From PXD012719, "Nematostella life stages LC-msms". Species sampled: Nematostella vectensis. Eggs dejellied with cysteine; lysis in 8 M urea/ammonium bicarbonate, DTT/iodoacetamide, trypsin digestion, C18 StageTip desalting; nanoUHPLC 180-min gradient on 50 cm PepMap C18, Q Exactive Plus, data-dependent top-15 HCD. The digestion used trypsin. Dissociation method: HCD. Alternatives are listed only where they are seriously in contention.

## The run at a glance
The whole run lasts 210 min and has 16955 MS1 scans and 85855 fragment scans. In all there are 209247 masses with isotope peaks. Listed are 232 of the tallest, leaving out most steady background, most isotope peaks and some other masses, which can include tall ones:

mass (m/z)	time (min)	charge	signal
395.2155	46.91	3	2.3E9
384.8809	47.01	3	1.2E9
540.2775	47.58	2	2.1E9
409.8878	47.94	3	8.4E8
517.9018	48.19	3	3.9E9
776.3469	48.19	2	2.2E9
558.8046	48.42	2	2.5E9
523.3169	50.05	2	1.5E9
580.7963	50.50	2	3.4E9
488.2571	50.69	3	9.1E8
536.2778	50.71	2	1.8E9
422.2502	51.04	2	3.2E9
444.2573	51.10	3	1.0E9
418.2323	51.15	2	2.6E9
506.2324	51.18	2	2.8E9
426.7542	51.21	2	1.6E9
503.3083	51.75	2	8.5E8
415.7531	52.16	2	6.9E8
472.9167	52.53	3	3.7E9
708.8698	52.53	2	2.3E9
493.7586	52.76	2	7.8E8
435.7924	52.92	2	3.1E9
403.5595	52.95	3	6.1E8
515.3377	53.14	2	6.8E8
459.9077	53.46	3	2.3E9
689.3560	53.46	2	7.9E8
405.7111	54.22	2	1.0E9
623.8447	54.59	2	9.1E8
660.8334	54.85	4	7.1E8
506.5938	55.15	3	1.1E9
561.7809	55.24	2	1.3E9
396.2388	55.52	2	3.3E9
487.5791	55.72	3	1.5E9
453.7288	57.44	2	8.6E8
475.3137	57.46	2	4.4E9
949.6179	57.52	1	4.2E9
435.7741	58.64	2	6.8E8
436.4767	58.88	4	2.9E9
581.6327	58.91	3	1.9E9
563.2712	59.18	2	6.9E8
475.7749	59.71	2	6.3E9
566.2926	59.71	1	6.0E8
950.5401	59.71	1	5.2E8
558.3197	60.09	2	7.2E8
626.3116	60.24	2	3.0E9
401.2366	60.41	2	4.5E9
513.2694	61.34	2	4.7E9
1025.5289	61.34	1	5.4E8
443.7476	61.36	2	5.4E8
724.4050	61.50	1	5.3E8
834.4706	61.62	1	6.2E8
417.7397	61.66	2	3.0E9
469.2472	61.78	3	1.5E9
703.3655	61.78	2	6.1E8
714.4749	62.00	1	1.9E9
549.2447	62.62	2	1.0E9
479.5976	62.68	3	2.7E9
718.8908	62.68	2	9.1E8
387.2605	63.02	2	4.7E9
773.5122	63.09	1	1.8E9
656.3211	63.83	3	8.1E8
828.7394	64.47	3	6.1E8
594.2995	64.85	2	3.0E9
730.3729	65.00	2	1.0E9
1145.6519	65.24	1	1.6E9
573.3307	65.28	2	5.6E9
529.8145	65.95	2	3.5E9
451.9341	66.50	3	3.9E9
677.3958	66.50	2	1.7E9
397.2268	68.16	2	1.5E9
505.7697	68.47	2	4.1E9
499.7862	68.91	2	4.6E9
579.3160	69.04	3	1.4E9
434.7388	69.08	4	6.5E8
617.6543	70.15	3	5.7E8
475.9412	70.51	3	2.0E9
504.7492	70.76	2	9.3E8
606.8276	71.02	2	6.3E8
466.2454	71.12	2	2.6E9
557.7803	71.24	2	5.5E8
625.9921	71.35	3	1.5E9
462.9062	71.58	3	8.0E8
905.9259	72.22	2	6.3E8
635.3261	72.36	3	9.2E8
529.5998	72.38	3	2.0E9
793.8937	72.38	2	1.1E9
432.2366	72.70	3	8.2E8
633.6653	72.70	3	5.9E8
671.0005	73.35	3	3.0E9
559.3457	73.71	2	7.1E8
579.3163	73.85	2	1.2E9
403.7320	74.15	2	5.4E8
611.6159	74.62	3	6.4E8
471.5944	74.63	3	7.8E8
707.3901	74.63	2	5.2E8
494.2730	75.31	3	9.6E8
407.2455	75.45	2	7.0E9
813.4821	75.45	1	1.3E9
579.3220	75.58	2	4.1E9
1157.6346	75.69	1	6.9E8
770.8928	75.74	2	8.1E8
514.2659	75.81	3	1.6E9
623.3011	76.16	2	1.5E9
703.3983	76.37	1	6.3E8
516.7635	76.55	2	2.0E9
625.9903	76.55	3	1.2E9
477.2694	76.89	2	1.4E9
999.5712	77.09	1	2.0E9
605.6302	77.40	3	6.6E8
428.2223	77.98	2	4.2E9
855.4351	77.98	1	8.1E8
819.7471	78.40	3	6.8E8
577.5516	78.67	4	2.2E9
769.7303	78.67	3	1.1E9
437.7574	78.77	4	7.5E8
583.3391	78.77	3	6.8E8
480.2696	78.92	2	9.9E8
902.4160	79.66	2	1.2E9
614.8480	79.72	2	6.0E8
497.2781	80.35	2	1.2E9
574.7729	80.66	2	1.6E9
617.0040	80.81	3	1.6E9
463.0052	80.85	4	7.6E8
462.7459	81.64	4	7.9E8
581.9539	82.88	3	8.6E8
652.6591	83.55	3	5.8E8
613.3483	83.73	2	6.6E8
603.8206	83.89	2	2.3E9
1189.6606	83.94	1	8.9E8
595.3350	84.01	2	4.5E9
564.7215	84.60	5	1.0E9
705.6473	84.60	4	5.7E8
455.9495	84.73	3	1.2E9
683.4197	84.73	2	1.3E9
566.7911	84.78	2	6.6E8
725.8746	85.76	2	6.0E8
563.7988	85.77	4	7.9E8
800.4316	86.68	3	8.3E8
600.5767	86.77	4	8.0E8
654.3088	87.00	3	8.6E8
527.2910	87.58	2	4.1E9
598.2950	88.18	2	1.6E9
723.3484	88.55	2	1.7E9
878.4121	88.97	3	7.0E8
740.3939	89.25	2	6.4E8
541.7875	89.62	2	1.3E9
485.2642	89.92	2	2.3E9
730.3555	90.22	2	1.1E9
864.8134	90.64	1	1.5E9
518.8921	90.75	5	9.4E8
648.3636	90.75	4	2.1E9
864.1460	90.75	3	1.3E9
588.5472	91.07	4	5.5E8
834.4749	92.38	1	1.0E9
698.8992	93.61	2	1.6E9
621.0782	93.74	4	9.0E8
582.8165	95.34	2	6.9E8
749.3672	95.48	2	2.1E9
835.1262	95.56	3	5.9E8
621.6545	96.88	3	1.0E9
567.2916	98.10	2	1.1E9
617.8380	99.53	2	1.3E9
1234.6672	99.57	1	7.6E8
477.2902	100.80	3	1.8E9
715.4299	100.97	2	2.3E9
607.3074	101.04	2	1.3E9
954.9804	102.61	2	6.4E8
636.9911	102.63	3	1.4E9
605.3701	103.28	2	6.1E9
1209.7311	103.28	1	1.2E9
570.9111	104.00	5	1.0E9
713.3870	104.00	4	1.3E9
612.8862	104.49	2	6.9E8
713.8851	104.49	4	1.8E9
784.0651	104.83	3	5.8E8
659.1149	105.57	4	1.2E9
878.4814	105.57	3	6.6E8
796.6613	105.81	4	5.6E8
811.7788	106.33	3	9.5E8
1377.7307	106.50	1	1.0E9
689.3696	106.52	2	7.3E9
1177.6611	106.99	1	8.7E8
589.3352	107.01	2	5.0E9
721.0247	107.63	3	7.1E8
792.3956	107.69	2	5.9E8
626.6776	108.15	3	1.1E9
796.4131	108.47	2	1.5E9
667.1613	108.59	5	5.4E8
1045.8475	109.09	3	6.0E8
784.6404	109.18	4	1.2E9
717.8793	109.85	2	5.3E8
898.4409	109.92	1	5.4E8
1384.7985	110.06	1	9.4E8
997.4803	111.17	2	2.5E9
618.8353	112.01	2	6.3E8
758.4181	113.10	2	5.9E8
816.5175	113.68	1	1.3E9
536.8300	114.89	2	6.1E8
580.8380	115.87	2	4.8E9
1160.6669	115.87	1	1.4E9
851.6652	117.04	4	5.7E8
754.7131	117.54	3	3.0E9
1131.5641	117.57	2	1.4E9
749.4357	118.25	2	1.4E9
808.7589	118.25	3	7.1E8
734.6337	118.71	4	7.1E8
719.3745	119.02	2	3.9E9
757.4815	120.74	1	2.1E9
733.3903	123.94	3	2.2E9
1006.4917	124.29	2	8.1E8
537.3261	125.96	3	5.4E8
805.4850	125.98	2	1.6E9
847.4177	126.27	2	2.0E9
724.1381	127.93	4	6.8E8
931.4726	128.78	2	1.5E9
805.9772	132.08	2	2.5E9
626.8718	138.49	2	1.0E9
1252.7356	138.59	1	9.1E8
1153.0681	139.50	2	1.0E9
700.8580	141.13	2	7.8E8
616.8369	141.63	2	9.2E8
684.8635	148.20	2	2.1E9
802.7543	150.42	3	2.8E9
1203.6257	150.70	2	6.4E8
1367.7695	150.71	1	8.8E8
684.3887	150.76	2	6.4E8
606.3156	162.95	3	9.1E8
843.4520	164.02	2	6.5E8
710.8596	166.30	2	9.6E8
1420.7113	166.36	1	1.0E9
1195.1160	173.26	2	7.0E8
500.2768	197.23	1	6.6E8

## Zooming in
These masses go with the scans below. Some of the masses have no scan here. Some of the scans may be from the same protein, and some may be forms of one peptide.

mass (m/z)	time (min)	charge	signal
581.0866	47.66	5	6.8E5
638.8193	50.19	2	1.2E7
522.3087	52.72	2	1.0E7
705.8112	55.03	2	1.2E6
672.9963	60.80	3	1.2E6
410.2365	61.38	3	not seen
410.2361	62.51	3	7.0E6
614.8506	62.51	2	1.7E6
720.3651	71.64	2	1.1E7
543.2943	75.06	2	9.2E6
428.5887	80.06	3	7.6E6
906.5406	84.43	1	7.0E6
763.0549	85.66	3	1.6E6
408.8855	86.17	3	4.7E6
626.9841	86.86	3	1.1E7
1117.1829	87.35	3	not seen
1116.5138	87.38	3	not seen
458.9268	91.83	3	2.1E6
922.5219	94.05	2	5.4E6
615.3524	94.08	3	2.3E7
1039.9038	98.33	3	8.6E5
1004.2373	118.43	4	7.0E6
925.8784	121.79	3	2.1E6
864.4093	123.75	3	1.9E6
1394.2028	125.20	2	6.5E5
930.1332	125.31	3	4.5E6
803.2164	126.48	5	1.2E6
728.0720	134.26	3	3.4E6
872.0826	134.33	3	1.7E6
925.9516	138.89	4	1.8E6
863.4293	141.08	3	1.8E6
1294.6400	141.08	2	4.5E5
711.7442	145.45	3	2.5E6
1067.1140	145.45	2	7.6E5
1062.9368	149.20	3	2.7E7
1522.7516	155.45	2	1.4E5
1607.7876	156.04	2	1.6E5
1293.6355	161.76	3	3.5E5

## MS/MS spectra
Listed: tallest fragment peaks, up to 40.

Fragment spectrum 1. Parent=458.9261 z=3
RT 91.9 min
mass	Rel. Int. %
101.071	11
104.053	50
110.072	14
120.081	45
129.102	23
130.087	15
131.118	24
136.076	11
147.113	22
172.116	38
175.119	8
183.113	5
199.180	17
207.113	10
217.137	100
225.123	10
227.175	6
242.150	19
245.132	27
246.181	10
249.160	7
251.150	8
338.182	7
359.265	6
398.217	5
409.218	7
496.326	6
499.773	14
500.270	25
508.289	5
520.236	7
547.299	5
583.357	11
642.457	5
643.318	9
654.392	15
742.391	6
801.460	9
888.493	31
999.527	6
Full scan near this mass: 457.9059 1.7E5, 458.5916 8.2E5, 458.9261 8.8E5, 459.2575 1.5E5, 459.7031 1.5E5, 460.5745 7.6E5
Fragment annotation: immonium Q 101.071, immonium M 104.053, immonium H 110.072, immonium F 120.081, y1-H2O+ 129.102, y1-NH3+ 130.087, y1+ 147.113, internal LL-CO 199.180, a2+ 217.137, internal LL 227.175, internal LQ 242.150, b2+ 245.132, y2+ 246.181, internal HL 251.150, internal SHL 338.182, y3+ 359.265, internal ASHL 409.218, y4+ 496.326, y9-H2O++ 499.773, y9-NH3++ 500.270, y5+ 583.357, y6+ 654.392, y7+ 801.460, y8+ 888.493, y9-NH3+ 999.527
Sequence: MLLQSFASHLVK selected as M+1 (99%)

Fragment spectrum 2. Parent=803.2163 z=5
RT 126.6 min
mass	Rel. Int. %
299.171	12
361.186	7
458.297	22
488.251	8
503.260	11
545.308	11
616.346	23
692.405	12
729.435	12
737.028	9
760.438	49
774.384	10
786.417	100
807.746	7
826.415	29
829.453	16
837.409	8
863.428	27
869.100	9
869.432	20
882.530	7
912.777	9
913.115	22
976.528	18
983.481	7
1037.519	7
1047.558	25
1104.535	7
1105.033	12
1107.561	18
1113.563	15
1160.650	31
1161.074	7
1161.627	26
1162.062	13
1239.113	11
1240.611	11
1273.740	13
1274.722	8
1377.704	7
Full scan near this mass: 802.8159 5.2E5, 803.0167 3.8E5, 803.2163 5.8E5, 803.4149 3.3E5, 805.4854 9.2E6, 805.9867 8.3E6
Fragment annotation: b3+ 299.171, internal NFV 361.186, y4+ 458.297, internal PGGYL 488.251, b5+ 545.308, y6+ 692.405, y20+++ 774.384, b15-H2O++ 786.417, y22+++ 826.415, y7+ 829.453, y23+++ 869.100, y23+++ isotope 869.432, y24+++ 912.777, y24+++ isotope 913.115, y8+ 976.528, b10+ 1047.558, y19++ 1104.535, y19++ isotope 1105.033, y9+ 1107.561, b11+ 1160.650, y20++ 1161.074, y22++ 1239.113, b12+ 1273.740, y12+ 1377.704
Sequence: LANFVKPGGYLIMQGVLNESHYTVNGVMFHSFPLTK selected as M+3 (85%)

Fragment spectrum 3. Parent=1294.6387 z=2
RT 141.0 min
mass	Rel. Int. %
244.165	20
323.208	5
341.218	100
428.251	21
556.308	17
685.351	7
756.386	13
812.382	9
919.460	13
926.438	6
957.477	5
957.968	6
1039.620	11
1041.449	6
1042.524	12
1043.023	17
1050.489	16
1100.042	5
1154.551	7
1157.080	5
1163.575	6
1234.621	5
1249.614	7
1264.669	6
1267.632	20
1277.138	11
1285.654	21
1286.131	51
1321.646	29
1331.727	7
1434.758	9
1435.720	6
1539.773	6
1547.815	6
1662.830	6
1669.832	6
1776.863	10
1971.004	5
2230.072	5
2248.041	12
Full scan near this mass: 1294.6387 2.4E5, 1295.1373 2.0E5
Fragment annotation: y2+ 244.165, y3-H2O+ 323.208, y3+ 341.218, y4+ 428.251, y6+ 556.308, y7+ 685.351, y8+ 756.386, b7+ 812.382, y9+ 919.460, b8+ 926.438, y18++ 957.477, b9+ 1041.449, y20++ 1042.524, y20++ isotope 1043.023, y10+ 1050.489, y21++ 1100.042, b10+ 1154.551, y11+ 1163.575, y12+ 1234.621, b11-H2O+ 1249.614, b11+ 1267.632, precursor-H2O++ 1285.654, precursor-NH3++ 1286.131, y13+ 1321.646, y15+ 1547.815, y16+ 1662.830, b15+ 1669.832, y17+ 1776.863, b21-H2O+ 2230.072, b21+ 2248.041
Sequence: EFLDLGHNDLISALMYAEGASPPK (99%)

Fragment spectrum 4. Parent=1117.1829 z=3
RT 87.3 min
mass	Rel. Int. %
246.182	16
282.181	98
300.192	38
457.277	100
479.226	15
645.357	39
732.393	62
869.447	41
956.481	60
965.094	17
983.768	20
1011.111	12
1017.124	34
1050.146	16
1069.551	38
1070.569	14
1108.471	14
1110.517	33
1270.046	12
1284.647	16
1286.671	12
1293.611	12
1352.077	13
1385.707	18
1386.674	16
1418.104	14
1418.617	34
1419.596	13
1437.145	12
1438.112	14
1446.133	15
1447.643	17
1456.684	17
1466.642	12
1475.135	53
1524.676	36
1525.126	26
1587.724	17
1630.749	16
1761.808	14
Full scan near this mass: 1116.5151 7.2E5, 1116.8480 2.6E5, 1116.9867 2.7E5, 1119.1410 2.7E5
Fragment annotation: y2+ 246.182, b3-H2O+ 282.181, b3+ 300.192, y4+ 457.277, y6+ 645.357, y7+ 732.393, y8+ 869.447, y9+ 956.481, y10+ 1069.551, precursor-H2O+++ 1110.517, y13+ 1284.647, b12+ 1293.611, b25++ 1352.077, y14+ 1385.707, y25++ 1418.104, y25++ isotope 1418.617, b27-H2O++ 1437.145, y26-NH3++ 1438.112, b27++ 1446.133, b13+ 1456.684, y27-NH3++ 1466.642, y27++ 1475.135, y28++ 1524.676, b14+ 1587.724
Sequence: VTVVGGPQ(deam)AHC(cam)WYMMDETGSALSHSSTPNVK selected as M+2 (90%)

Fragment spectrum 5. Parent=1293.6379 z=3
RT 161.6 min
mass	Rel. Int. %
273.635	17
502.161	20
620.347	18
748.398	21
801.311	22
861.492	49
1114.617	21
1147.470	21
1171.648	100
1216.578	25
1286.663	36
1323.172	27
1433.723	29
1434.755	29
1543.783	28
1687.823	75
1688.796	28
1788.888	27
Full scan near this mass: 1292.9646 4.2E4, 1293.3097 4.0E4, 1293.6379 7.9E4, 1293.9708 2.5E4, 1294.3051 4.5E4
Fragment annotation: y5+ 620.347, y6+ 748.398, y7+ 861.492, y10+ 1114.617, y11+ 1171.648, y12+ 1286.663, y13+ 1433.723
Sequence: GSPPIIDGDFYAPVLPDEC(cam)IWTFDGPGVLQMTLQK selected as M+2 (60%)

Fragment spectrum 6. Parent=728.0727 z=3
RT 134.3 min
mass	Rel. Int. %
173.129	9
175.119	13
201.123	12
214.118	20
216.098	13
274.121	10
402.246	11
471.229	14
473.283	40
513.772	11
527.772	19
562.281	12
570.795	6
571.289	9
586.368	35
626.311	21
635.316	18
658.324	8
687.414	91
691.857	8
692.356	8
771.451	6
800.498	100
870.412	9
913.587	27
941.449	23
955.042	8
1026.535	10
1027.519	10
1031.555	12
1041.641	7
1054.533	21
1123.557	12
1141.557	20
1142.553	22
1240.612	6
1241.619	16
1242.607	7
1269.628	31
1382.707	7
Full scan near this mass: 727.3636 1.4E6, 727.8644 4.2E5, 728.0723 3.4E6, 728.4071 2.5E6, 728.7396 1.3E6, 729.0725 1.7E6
Fragment annotation: internal LS-CO 173.129, y1+ 175.119, internal LS 201.123, internal SQ 216.098, b2+ 274.121, y3+ 402.246, b8++ 471.229, y4+ 473.283, b9++ 527.772, b10-H2O++ 562.281, b10++ 571.289, y5+ 586.368, b11-H2O++ 626.311, b11++ 635.316, y6+ 687.414, b12++ 691.857, b12++ isotope 692.356, y7+ 800.498, b7+ 870.412, y8+ 913.587, b8+ 941.449, y17++ 955.042, a9+ 1026.535, y9+ 1041.641, b9+ 1054.533, b10-H2O+ 1123.557, b10+ 1141.557, b10+ isotope 1142.553, b11+ 1269.628, b12+ 1382.707
Sequence: IC(cam)DLRPDALSQILTLANIR (99%)

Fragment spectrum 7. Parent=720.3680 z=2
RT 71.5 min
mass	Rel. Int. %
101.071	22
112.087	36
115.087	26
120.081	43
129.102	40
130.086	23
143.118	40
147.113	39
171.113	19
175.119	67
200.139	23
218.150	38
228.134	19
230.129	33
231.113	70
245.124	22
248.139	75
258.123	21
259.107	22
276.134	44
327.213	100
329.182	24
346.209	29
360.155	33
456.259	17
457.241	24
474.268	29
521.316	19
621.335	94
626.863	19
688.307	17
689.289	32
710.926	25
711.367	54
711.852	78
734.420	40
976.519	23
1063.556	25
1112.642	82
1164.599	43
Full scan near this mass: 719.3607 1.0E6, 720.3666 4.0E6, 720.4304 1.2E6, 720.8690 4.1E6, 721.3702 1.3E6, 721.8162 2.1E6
Fragment annotation: a1+ 101.071, immonium F 120.081, y1-H2O+ 129.102, y1-NH3+ 130.086, y1+ 147.113, y2-H2O+ 200.139, y2+ 218.150, a2+ 248.139, b2-H2O+ 258.123, b2-NH3+ 259.107, b2+ 276.134, y3-NH3+ 329.182, y3+ 346.209, b3-NH3+ 360.155, y4-H2O+ 456.259, y4-NH3+ 457.241, y4+ 474.268, y5+ 621.335, b6-H2O+ 688.307, b6-NH3+ 689.289, precursor-H2O++ 711.367, precursor-NH3++ 711.852, y6+ 734.420, y8+ 976.519, y9+ 1063.556, y10+ 1164.599
Sequence: QFTSNQIFQQAK (99%)

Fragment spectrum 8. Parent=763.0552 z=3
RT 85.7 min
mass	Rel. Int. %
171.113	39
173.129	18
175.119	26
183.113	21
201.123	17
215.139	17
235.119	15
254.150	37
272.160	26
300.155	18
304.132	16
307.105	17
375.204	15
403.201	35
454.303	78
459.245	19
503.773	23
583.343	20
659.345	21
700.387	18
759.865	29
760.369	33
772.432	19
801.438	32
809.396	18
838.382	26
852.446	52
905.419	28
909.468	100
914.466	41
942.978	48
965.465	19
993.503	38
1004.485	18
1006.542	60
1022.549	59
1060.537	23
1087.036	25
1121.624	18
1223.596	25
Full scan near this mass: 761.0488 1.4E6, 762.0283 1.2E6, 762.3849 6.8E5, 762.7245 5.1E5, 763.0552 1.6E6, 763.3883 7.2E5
Fragment annotation: b2+ 171.113, y1+ 175.119, a3+ 272.160, b3+ 300.155, y3+ 459.245, y6+ 700.387, y13++ 759.865, y13++ isotope 760.369, y7+ 801.438, y14++ 809.396, y16++ 914.466, y17++ 942.978, y18++ 993.503, y9+ 1060.537, y10+ 1223.596
Sequence: LGETGPLVASHYC(cam)VTAAVFHR selected as M+2 (99%)

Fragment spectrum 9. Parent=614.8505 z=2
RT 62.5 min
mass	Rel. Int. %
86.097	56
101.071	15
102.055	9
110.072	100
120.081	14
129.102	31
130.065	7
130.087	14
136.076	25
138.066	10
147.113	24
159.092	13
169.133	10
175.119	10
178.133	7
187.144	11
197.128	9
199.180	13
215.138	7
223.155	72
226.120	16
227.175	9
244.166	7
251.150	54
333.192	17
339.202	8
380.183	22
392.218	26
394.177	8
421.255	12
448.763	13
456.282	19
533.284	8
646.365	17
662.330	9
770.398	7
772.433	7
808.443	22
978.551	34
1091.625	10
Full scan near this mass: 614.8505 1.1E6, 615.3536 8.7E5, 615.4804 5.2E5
Fragment annotation: immonium L/I 86.097, immonium Q 101.071, immonium H 110.072, y1-H2O+ 129.102, y1-NH3+ 130.087, y1+ 147.113, immonium W 159.092, a2+ 223.155, internal PQ 226.120, b2+ 251.150, y2+ 333.192, internal LPQ 339.202, b7++ 392.218, b4+ 421.255, b9-NH3++ 533.284, b6+ 646.365, y6+ 808.443, y8+ 978.551, y9+ 1091.625
Sequence: HIGLPQHLWK (99%)

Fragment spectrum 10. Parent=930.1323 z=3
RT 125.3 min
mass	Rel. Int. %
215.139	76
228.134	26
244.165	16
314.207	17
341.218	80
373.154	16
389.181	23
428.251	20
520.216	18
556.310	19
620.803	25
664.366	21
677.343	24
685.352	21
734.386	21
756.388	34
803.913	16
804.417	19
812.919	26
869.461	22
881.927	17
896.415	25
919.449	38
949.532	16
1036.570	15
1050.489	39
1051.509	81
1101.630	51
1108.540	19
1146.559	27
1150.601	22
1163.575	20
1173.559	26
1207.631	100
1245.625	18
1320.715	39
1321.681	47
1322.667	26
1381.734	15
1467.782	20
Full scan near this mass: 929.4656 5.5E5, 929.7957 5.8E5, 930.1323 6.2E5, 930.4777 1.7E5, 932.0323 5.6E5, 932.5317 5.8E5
Fragment annotation: y2+ 244.165, internal LIS 314.207, y3+ 341.218, y4+ 428.251, y6+ 556.310, b11++ 620.803, b12++ 677.343, y7+ 685.352, y8+ 756.388, b15-H2O++ 803.913, b15-H2O++ isotope 804.417, b15++ 812.919, b16++ 869.461, y9+ 919.449, y10+ 1050.489, b10-NH3+ 1108.540, y11-NH3+ 1146.559, y11+ 1163.575
Sequence: AKEFLDLGHNDLISALMYAEGASPPK selected as M+1 (90%)

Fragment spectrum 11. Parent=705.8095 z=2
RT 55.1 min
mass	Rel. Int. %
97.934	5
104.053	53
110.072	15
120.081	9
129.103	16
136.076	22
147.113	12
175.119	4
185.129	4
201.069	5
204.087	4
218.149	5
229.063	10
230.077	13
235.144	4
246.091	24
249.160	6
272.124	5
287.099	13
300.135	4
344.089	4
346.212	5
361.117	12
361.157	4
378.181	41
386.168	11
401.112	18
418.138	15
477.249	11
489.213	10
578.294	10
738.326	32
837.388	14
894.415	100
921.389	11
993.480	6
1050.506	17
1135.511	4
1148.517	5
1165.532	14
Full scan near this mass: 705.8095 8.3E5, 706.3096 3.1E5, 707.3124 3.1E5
Fragment annotation: immonium M 104.053, y1-H2O+ 129.103, y1+ 147.113, y2+ 218.149, b2-NH3+ 229.063, internal ND 230.077, b2+ 246.091, internal DGV 272.124, internal NDG 287.099, b3-NH3+ 344.089, b3+ 361.117, y3-NH3+ 361.157, y3+ 378.181, internal NDGV 386.168, b4-NH3+ 401.112, b4+ 418.138, y4+ 477.249, y5+ 578.294, y6+ 738.326, y7+ 837.388, y8+ 894.415, y9+ 993.480, y10+ 1050.506, y11+ 1165.532
Sequence: MNDGVGVC(cam)TVC(cam)AK (99%)

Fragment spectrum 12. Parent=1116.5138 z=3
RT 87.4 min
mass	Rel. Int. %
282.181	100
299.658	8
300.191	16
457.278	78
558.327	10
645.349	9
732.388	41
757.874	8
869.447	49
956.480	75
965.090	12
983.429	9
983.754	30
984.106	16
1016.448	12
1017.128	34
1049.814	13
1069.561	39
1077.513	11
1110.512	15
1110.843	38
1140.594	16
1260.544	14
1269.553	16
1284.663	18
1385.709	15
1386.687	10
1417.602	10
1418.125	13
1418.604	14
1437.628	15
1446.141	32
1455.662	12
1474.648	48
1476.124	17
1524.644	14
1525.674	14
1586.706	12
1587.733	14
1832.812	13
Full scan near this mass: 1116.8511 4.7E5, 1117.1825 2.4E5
Fragment annotation: b3-H2O+ 282.181, b3+ 300.191, y4+ 457.278, y5+ 558.327, y6+ 645.349, y7+ 732.388, y15++ 757.874, y8+ 869.447, y9+ 956.480, y28+++ 1016.448, y10+ 1069.561, precursor-NH3+++ 1110.512, precursor-NH3+++ isotope 1110.843, y11+ 1140.594, y22-H2O++ 1260.544, y22++ 1269.553, y13+ 1284.663, y14+ 1385.709, y25++ 1417.602, y26-NH3++ 1437.628, y26++ 1446.141, b13+ 1455.662, y27++ 1474.648, b14+ 1586.706, b16+ 1832.812
Sequence: VTVVGGPQAHC(cam)WYMMDETGSALSHSSTPNVK selected as M+1 (99%)

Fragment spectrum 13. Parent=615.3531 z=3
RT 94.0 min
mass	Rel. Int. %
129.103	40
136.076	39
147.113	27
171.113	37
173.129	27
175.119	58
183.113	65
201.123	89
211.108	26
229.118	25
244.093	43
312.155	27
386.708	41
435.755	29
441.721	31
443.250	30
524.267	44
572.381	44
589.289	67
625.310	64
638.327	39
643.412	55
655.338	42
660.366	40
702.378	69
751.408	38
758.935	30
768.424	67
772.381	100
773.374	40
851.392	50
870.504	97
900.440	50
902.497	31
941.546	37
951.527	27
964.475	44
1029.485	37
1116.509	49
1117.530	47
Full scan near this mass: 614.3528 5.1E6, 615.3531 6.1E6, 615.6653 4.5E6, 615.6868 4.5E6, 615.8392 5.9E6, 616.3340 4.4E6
Fragment annotation: y1+ 175.119, b3-NH3+ 312.155, b7-H2O++ 386.708, y8++ 435.755, b8-H2O++ 443.250, y6+ 660.366, y8+ 870.504, y9+ 941.546
Sequence: QSLPQVHLAPLASDIVR (90%)

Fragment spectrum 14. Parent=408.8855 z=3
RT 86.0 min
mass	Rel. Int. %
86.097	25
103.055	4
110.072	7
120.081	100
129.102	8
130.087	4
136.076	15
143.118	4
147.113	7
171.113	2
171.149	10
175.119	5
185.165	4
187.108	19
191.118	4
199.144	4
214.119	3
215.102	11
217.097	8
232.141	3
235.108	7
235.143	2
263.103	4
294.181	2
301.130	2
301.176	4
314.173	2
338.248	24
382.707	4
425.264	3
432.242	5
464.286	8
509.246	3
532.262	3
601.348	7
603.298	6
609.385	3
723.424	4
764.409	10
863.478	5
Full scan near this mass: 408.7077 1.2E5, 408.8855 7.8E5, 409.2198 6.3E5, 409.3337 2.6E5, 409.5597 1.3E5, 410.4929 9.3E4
Fragment annotation: immonium L/I 86.097, immonium H 110.072, immonium F 120.081, y1-H2O+ 129.102, y1-NH3+ 130.087, immonium Y 136.076, internal GL-CO 143.118, y1+ 147.113, internal GL 171.113, internal VV-CO 171.149, internal DV-CO 187.108, internal VV 199.144, internal DV 215.102, a2+ 235.108, b2+ 263.103, y2+ 294.181, internal YH 301.130, y5++ 301.176, internal DVV 314.173, y6++ 382.707, y7++ 432.242, y4+ 464.286, y5+ 601.348, y6+ 764.409, y7+ 863.478
Sequence: FDVVYHGLFK (99%)

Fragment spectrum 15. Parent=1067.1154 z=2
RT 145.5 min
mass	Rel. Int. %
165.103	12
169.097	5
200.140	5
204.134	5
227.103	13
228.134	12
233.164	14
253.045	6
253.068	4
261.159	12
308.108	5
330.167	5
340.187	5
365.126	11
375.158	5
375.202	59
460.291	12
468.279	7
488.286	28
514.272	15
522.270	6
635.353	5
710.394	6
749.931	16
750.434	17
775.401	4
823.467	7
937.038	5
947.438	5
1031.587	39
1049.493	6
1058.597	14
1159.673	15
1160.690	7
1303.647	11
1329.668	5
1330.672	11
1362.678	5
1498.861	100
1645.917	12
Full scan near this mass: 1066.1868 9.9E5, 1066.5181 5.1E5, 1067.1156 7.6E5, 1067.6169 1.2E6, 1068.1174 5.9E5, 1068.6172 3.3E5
Fragment annotation: internal IN-CO 200.140, internal PE 227.103, internal IN 228.134, a2+ 233.164, b2+ 261.159, internal PEI 340.187, b3+ 375.202, a4+ 460.291, internal PEIK 468.279, b4+ 488.286, b5+ 635.353, y12++ 749.931, y12++ isotope 750.434, y13++ 823.467, y15++ 937.038, y8+ 1031.587, precursor-NH3++ 1058.597, y9+ 1159.673, y12+ 1498.861, y13+ 1645.917
Sequence: FINLFPEIKPYIQEILR (90%)

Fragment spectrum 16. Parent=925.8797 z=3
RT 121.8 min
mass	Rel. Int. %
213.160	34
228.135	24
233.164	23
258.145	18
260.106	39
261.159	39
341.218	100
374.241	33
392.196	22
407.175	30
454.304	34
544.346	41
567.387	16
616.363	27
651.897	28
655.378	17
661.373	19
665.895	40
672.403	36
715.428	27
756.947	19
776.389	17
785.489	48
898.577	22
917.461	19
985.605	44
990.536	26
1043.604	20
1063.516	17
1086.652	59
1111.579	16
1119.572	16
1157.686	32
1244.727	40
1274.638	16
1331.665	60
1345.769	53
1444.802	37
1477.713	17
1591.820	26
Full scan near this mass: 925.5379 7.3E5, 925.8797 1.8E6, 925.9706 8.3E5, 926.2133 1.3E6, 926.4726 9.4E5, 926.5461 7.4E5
Fragment annotation: b2+ 213.160, internal VQ 228.135, y2-NH3+ 258.145, b3+ 341.218, y3+ 374.241, b4+ 454.304, y5+ 544.346, b5+ 567.387, b11++ 616.363, y6-NH3+ 655.378, b12++ 665.895, y6+ 672.403, b13++ 715.428, b14-H2O++ 756.947, y7+ 785.489, y8+ 898.577, y9+ 985.605, b9-H2O+ 1043.604, y10+ 1086.652, y11+ 1157.686, y12+ 1244.727, y13+ 1345.769
Sequence: IVQLLNDKHLGVVTSATSLIQGLVQK selected as M+1 (99%)

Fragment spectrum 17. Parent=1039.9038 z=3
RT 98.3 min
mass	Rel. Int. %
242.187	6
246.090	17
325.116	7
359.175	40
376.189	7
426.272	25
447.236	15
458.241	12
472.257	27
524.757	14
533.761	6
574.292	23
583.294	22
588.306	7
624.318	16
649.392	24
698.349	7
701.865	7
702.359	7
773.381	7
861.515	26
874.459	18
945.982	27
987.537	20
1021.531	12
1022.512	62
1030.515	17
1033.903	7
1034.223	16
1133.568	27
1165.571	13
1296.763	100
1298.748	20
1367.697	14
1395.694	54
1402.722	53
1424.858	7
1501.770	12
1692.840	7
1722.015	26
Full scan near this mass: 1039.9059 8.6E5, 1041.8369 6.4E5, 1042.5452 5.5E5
Fragment annotation: internal LK 242.187, internal PSLK 426.272, b8-H2O++ 524.757, b8++ 533.761, b9-H2O++ 574.292, b9++ 583.294, y5+ 624.318, b11++ 698.349, y15++ 861.515, y7+ 874.459, y8+ 987.537, precursor-NH3+++ 1033.903, b9+ 1165.571, y11+ 1296.763, a11+ 1367.697, b11+ 1395.694, y12+ 1424.858, b14+ 1692.840, y15+ 1722.015
Sequence: RPFC(cam)LQYTVMVPSLKPLVLHIHNTPR selected as M+1 (90%)

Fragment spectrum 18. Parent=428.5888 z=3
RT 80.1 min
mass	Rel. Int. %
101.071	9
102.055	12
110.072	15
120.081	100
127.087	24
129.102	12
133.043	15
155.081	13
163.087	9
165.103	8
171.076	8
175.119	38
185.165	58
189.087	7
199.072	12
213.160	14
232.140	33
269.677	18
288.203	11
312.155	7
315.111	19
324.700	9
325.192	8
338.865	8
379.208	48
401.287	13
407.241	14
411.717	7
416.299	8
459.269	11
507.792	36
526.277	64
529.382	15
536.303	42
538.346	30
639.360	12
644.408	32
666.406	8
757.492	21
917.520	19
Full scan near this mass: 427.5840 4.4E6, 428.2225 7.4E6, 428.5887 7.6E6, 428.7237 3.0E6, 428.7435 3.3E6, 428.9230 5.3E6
Fragment annotation: immonium C(cam) 133.043, y1+ 175.119, a2+ 185.165, b2+ 213.160, internal GPC(cam) 315.111, y8+++ 338.865, y3+ 416.299, y7++ 459.269, y8++ 507.792, y4+ 529.382, y9++ 536.303, y5+ 644.408, y6+ 757.492, y7+ 917.520
Sequence: VLGPC(cam)IDILKR (99%)

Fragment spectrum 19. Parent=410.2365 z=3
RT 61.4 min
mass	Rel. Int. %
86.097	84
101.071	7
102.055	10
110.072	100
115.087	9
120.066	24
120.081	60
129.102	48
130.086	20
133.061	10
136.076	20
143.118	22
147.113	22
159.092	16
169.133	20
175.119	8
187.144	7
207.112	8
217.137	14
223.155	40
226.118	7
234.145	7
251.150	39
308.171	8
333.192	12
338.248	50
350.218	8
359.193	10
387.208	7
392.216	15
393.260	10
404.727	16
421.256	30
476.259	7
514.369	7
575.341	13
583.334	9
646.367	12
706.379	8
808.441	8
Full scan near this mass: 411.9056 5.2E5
The same neutral mass as scan 9, in a different charge state. Shared peaks include that scan's b2+, b4+, b6+, b7++, y1+, y2+ and y6+.
Fragment annotation: immonium L/I 86.097, immonium Q 101.071, immonium H 110.072, y1-H2O+ 129.102, y1-NH3+ 130.086, y1+ 147.113, immonium W 159.092, a2+ 223.155, internal PQ 226.118, b2+ 251.150, b3+ 308.171, y2+ 333.192, b7++ 392.216, a4+ 393.260, y6++ 404.727, b4+ 421.256, internal LPQH 476.259, y4+ 583.334, b6+ 646.367, y6+ 808.441
Sequence: HIGLPQHLWK (99%)

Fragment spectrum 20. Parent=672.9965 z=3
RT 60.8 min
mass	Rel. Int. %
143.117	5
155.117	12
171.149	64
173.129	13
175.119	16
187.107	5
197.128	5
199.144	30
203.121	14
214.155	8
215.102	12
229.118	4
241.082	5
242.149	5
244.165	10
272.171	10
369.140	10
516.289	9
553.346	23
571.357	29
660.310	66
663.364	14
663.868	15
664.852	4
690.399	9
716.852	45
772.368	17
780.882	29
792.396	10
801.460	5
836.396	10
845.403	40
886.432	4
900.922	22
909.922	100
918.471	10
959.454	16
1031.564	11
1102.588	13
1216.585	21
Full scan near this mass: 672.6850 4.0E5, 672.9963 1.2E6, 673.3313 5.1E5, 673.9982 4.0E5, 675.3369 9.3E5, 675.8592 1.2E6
Fragment annotation: a2+ 171.149, y1+ 175.119, b2+ 199.144, internal QL-CO 214.155, internal VE 229.118, internal QL 242.149, y11++ 660.310, y12++ 716.852, y6-H2O+ 772.368, y13++ 780.882, y14-H2O++ 836.396, y14++ 845.403, y7-NH3+ 886.432, y15-H2O++ 900.922, y15++ 909.922, y16++ 959.454
Sequence: VVEEQLGC(cam)QALSEENRR (90%)

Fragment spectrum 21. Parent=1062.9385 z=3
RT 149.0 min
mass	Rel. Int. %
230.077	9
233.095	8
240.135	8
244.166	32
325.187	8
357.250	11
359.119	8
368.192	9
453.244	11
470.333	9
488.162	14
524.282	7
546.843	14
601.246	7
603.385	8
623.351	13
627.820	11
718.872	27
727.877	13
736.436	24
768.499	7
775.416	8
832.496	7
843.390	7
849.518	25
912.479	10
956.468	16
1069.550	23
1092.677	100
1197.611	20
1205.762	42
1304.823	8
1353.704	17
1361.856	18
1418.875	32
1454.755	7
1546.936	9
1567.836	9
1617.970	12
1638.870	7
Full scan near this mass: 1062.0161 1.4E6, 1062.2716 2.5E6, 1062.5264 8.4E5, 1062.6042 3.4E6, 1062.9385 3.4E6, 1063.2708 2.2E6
Fragment annotation: b2+ 230.077, y2+ 244.166, internal LPN 325.187, y3+ 357.250, b3+ 359.119, internal PNIQ 453.244, y4+ 470.333, b4+ 488.162, internal PNIQA 524.282, y10++ 546.843, b5+ 601.246, y11++ 603.385, internal PNIQAV 623.351, b11++ 627.820, b13-H2O++ 718.872, b13++ 727.877, y7+ 768.499, b14-H2O++ 775.416, b7+ 843.390, b17++ 912.479, b8+ 956.468, b9+ 1069.550, y10+ 1092.677, b10+ 1197.611, y11+ 1205.762, y12+ 1304.823, b12+ 1353.704, y13+ 1361.856, y14+ 1418.875, b13+ 1454.755, y15+ 1546.936, b14+ 1567.836, y16+ 1617.970, b15+ 1638.870
Sequence: NDEELNKLLQGVTIAQGGVLPNIQAVLLPK selected as M+2 (99%)

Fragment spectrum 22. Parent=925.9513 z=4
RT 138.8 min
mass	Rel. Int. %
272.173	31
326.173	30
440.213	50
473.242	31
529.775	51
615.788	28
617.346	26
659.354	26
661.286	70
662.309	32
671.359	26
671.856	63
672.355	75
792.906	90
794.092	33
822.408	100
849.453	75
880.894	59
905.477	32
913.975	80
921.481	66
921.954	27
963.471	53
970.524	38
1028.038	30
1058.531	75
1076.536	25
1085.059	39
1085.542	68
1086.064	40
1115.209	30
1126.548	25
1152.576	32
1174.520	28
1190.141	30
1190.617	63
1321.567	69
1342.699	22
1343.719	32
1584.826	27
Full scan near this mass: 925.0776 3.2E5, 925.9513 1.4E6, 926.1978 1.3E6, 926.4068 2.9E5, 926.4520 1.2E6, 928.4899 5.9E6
Fragment annotation: internal PID 326.173, internal PLND 440.213, b4+ 473.242, y9++ 529.775, y6+ 659.354, b10++ 661.286, y15++ 792.906, y7+ 822.408, y16++ 849.453, b14++ 880.894, y17-NH3++ 905.477, y17++ 913.975, y8+ 921.481, y18++ 970.524, y19++ 1028.038, y9+ 1058.531, y28+++ 1076.536, y20++ 1085.059, y30+++ 1152.576, y22++ 1190.141, b10+ 1321.567, y15+ 1584.826
Sequence: FPIDFFEHC(cam)QPLNDIELGGADLLHVYNAQQAK selected as M+1 (75%); or FPIDFFEHC(cam)QPLN(deam)DIELGGADLLHVYNAQQAK (15%)

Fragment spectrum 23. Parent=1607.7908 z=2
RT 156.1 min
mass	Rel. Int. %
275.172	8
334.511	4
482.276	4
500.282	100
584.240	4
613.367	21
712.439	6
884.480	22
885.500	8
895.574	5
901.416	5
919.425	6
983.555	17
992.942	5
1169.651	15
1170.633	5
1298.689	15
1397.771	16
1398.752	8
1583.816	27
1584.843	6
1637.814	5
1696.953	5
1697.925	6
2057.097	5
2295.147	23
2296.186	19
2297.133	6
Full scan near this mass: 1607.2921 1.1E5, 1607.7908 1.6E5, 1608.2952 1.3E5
Fragment annotation: y2+ 275.172, y4-H2O+ 482.276, y4+ 500.282, y5+ 613.367, y6+ 712.439, y8+ 884.480, b9-H2O+ 901.416, b9+ 919.425, y9+ 983.555, y11+ 1169.651, y12+ 1298.689, y13+ 1397.771, y14+ 1583.816, y15+ 1696.953, y21+ 2295.147
Sequence: TLGC(cam)TSLDAPDDAEALWVESVVGDVLPQQK selected as M+1 (90%)

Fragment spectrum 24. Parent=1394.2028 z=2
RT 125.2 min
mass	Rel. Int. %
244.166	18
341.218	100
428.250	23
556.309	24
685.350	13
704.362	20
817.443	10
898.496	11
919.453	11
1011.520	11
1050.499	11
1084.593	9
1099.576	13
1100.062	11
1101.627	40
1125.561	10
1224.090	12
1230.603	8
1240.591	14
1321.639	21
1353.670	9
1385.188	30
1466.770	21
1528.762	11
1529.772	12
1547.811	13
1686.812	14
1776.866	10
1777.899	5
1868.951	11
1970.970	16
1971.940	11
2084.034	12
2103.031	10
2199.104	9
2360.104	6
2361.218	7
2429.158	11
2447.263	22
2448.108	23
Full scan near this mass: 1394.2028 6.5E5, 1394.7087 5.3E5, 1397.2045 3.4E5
Against scan 3, this peptide measures about 199.13 Da heavier. Recurring here: that scan's y6+, y7+, y9+, y10+, y13+, y15+, y17+ and y21++. Shifted by that mass: scan 3's b7+ to 1011.520 (b9+ here), b8+ to 1125.561 (b10+ here), b9+ to 1240.591 (b11+ here), b10+ to 1353.670 (b12+ here), b11+ to 1466.770 (b13+ here).
Fragment annotation: y2+ 244.166, y3+ 341.218, y4+ 428.250, y6+ 556.309, y7+ 685.350, b6+ 704.362, b7+ 817.443, y9+ 919.453, b9+ 1011.520, y10+ 1050.499, y21++ 1100.062, b10+ 1125.561, b23++ 1224.090, b11+ 1240.591, y13+ 1321.639, b12+ 1353.670, precursor-H2O++ 1385.188, b13+ 1466.770, y15+ 1547.811, y17+ 1776.866, b17+ 1868.951, y19+ 1970.970, y20+ 2084.034, b19+ 2103.031, y21+ 2199.104, b23-H2O+ 2429.158
Sequence: AKEFLDLGHNDLISALMYAEGASPPK (99%)

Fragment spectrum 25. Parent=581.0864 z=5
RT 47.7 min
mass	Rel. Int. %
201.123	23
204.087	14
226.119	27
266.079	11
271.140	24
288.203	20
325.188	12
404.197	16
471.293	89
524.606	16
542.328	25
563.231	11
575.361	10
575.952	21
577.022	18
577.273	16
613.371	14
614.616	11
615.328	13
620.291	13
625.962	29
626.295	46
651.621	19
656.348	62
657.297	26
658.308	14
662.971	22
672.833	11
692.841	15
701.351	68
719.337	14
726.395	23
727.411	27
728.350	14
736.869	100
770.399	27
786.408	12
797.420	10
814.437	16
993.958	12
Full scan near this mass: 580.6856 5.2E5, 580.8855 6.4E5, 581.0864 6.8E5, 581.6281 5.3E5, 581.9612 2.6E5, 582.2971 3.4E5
Fragment annotation: internal PQV 325.188, y4+ 471.293, y5+ 542.328, precursor-NH3^5 577.273, y6+ 613.371, b17+++ 620.291, b5+ 658.308, b18+++ 662.971, y7+ 727.411, y8-NH3+ 797.420, y8+ 814.437, b18++ 993.958
Sequence: ERDEKPTDSSDKPTTNGQVSNAAPQVK selected as M+2 (85%); or ERDEKPTDSSDKPTTN(deam)GQVSNAAPQVK selected as M+1 (5%)

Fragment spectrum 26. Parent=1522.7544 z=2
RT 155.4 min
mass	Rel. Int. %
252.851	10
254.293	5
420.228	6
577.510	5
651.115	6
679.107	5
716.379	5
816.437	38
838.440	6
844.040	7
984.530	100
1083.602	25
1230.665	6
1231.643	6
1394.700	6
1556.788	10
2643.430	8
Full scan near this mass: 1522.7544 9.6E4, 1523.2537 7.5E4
Fragment annotation: y3+ 420.228, y6+ 816.437, y8+ 984.530, y9+ 1083.602, y10+ 1230.665, y12+ 1556.788
Sequence: IVTSSYTDLQDYTYYFVPAPWLC(cam)IK selected as M+1 (90%)

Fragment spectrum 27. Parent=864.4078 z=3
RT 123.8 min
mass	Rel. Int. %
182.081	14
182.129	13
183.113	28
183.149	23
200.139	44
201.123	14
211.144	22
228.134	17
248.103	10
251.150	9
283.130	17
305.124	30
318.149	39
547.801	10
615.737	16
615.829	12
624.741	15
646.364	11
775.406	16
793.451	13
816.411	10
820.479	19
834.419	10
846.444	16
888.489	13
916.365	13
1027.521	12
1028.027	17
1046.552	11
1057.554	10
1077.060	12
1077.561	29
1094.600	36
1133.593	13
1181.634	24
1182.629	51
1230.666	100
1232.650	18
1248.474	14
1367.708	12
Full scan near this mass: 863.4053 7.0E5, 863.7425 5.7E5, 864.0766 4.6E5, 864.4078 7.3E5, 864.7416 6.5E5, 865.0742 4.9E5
Fragment annotation: b2-H2O+ 183.113, b2+ 201.123, b11-H2O++ 615.737, y11++ 615.829, b11++ 624.741, y5+ 646.364, y6+ 775.406, y7+ 888.489, b8+ 916.365, y9+ 1046.552, y10+ 1133.593, b11+ 1248.474
Sequence: SLC(cam)HAMSEMNSIPSSALEAWLTR (90%)

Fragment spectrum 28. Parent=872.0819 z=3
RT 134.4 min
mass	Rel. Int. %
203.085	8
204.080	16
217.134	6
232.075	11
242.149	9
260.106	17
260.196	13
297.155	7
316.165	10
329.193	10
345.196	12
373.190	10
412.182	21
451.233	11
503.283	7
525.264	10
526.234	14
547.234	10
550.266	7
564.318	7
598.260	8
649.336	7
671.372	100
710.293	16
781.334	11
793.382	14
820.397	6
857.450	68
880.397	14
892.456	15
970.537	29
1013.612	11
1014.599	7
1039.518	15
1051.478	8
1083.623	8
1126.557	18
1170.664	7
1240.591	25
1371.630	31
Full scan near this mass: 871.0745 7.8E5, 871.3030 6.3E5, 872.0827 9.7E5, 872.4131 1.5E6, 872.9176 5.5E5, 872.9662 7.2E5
Fragment annotation: a2+ 204.080, b2+ 232.075, y2+ 260.196, internal PAQ 297.155, internal APF 316.165, internal PAQD 412.182, y4+ 503.283, internal PAQDI 525.264, b5+ 547.234, internal PFAYA 550.266, internal PFAYAV 649.336, y6+ 671.372, b6+ 710.293, b7+ 781.334, y7+ 857.450, b8+ 880.397, y8+ 970.537, b10+ 1051.478, y9+ 1083.623, y10+ 1170.664
Sequence: C(cam)APFAYAVNGMTC(cam)SLIWPAQDIK selected as M+1 (98%)

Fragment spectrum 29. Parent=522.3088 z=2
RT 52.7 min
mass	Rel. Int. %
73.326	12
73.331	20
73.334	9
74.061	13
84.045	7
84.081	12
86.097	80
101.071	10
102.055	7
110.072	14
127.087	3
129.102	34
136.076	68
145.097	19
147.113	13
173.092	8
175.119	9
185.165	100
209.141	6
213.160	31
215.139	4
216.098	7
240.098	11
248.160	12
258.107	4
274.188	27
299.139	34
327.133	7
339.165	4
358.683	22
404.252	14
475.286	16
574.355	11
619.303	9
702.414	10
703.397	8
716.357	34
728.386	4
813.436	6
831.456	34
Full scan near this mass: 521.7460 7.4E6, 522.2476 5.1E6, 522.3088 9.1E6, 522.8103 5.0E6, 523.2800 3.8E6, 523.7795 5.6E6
Fragment annotation: immonium T 74.061, immonium E-H2O 84.045, immonium K-NH3 84.081, immonium L/I 86.097, immonium Q 101.071, immonium E 102.055, y1-H2O+ 129.102, y1+ 147.113, a2+ 185.165, b2+ 213.160, internal EQ-H2O 240.098, y2+ 248.160, internal EQ 258.107, y4+ 404.252, y5+ 475.286, y6+ 574.355, y7+ 702.414, y8+ 831.456
Sequence: VIEQVAGVTK (99%)

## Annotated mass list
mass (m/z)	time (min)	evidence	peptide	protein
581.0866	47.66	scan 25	ERDEKPTDSSDKPTTNGQVSNAAPQVK selected as M+2	AP-2 complex subunit alpha (A7RH33)
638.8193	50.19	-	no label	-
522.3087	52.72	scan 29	VIEQVAGVTK	CS domain-containing protein (A7SHP9)
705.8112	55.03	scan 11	MNDGVGVC(cam)TVC(cam)AK	UBR-type domain-containing protein (A7RYW6)
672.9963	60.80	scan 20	VVEEQLGC(cam)QALSEENRR	UBR-type domain-containing protein (A7RYW6)
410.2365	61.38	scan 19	HIGLPQHLWK	CS domain-containing protein (A7SHP9)
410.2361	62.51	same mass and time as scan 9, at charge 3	HIGLPQHLWK	CS domain-containing protein (A7SHP9)
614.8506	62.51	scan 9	HIGLPQHLWK	CS domain-containing protein (A7SHP9)
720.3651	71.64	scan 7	QFTSNQIFQQAK	CS domain-containing protein (A7SHP9)
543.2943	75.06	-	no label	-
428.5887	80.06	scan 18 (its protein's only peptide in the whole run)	VLGPC(cam)IDILKR	Cyclic nucleotide-binding domain-containing protein (A7RJW7) (rests on one peptide)
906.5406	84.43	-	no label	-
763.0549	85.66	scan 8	LGETGPLVASHYC(cam)VTAAVFHR selected as M+2	CS domain-containing protein (A7SHP9)
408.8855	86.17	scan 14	FDVVYHGLFK	GST C-terminal domain-containing protein (A7SU84)
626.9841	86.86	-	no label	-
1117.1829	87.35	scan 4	VTVVGGPQ(deam)AHC(cam)WYMMDETGSALSHSSTPNVK selected as M+2	CS domain-containing protein (A7SHP9)
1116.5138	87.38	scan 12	VTVVGGPQAHC(cam)WYMMDETGSALSHSSTPNVK selected as M+1	CS domain-containing protein (A7SHP9)
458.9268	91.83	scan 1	MLLQSFASHLVK selected as M+1	UBR-type domain-containing protein (A7RYW6)
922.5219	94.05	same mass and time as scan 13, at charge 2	QSLPQVHLAPLASDIVR	CS domain-containing protein (A7SHP9)
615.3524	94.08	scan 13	QSLPQVHLAPLASDIVR	CS domain-containing protein (A7SHP9)
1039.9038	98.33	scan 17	RPFC(cam)LQYTVMVPSLKPLVLHIHNTPR selected as M+1	CS domain-containing protein (A7SHP9)
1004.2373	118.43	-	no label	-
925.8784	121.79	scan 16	IVQLLNDKHLGVVTSATSLIQGLVQK selected as M+1	AP-2 complex subunit alpha (A7RH33)
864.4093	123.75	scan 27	SLC(cam)HAMSEMNSIPSSALEAWLTR	UBR-type domain-containing protein (A7RYW6)
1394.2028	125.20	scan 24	AKEFLDLGHNDLISALMYAEGASPPK	CS domain-containing protein (A7SHP9)
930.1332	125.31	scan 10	AKEFLDLGHNDLISALMYAEGASPPK selected as M+1	CS domain-containing protein (A7SHP9)
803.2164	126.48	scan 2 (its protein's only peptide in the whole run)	LANFVKPGGYLIMQGVLNESHYTVNGVMFHSFPLTK selected as M+3	Nicotinamide N-methyltransferase-like (A7RZ46) (rests on one peptide)
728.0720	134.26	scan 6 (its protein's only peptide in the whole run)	IC(cam)DLRPDALSQILTLANIR	tRNA (adenine(58)-N(1))-methyltransferase non-catalytic subunit TRM6 (A7SIP3) (rests on one peptide)
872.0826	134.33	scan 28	C(cam)APFAYAVNGMTC(cam)SLIWPAQDIK selected as M+1	CS domain-containing protein (A7SHP9)
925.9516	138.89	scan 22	FPIDFFEHC(cam)QPLNDIELGGADLLHVYNAQQAK selected as M+1 (uncertain)	UBR-type domain-containing protein (A7RYW6)
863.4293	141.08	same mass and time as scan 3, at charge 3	EFLDLGHNDLISALMYAEGASPPK	CS domain-containing protein (A7SHP9)
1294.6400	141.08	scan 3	EFLDLGHNDLISALMYAEGASPPK	CS domain-containing protein (A7SHP9)
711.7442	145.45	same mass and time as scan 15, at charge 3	FINLFPEIKPYIQEILR	AP-2 complex subunit alpha (A7RH33)
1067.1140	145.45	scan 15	FINLFPEIKPYIQEILR	AP-2 complex subunit alpha (A7RH33)
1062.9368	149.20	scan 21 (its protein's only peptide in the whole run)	NDEELNKLLQGVTIAQGGVLPNIQAVLLPK selected as M+2	Histone H2A (A7RFQ0) (rests on one peptide)
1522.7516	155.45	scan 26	IVTSSYTDLQDYTYYFVPAPWLC(cam)IK selected as M+1	AP-2 complex subunit alpha (A7RH33)
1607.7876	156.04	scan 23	TLGC(cam)TSLDAPDDAEALWVESVVGDVLPQQK selected as M+1	CS domain-containing protein (A7SHP9)
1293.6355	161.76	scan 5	GSPPIIDGDFYAPVLPDEC(cam)IWTFDGPGVLQMTLQK selected as M+2 (uncertain)	CS domain-containing protein (A7SHP9), if the peptide is right

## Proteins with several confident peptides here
- Scans 1, 11, 20, 22 and 27: 5 peptides of UBR-type domain-containing protein (NEMVEDRAFT_v1g164322, A7RYW6). These scans cover residues 498-514, 780-802, 822-833, 1019-1031 and 1637-1668 of its 1764 residues.
- Scans 3, 4, 7, 8, 9, 10, 12, 13, 17, 19, 23, 24, 28 and 29: 11 peptides of CS domain-containing protein (NEMVEDRAFT_v1g245344, A7SHP9). These scans cover residues 24-33, 130-139, 142-167, 324-335, 362-415, 469-485, 513-542 and 624-670 of its 815 residues. Scan 5 may belong here too.
- Scans 15, 16, 25 and 26: 4 peptides of AP-2 complex subunit alpha (NEMVEDRAFT_v1g236331, A7RH33). These scans cover residues 191-216, 235-259, 547-563 and 625-651 of its 943 residues.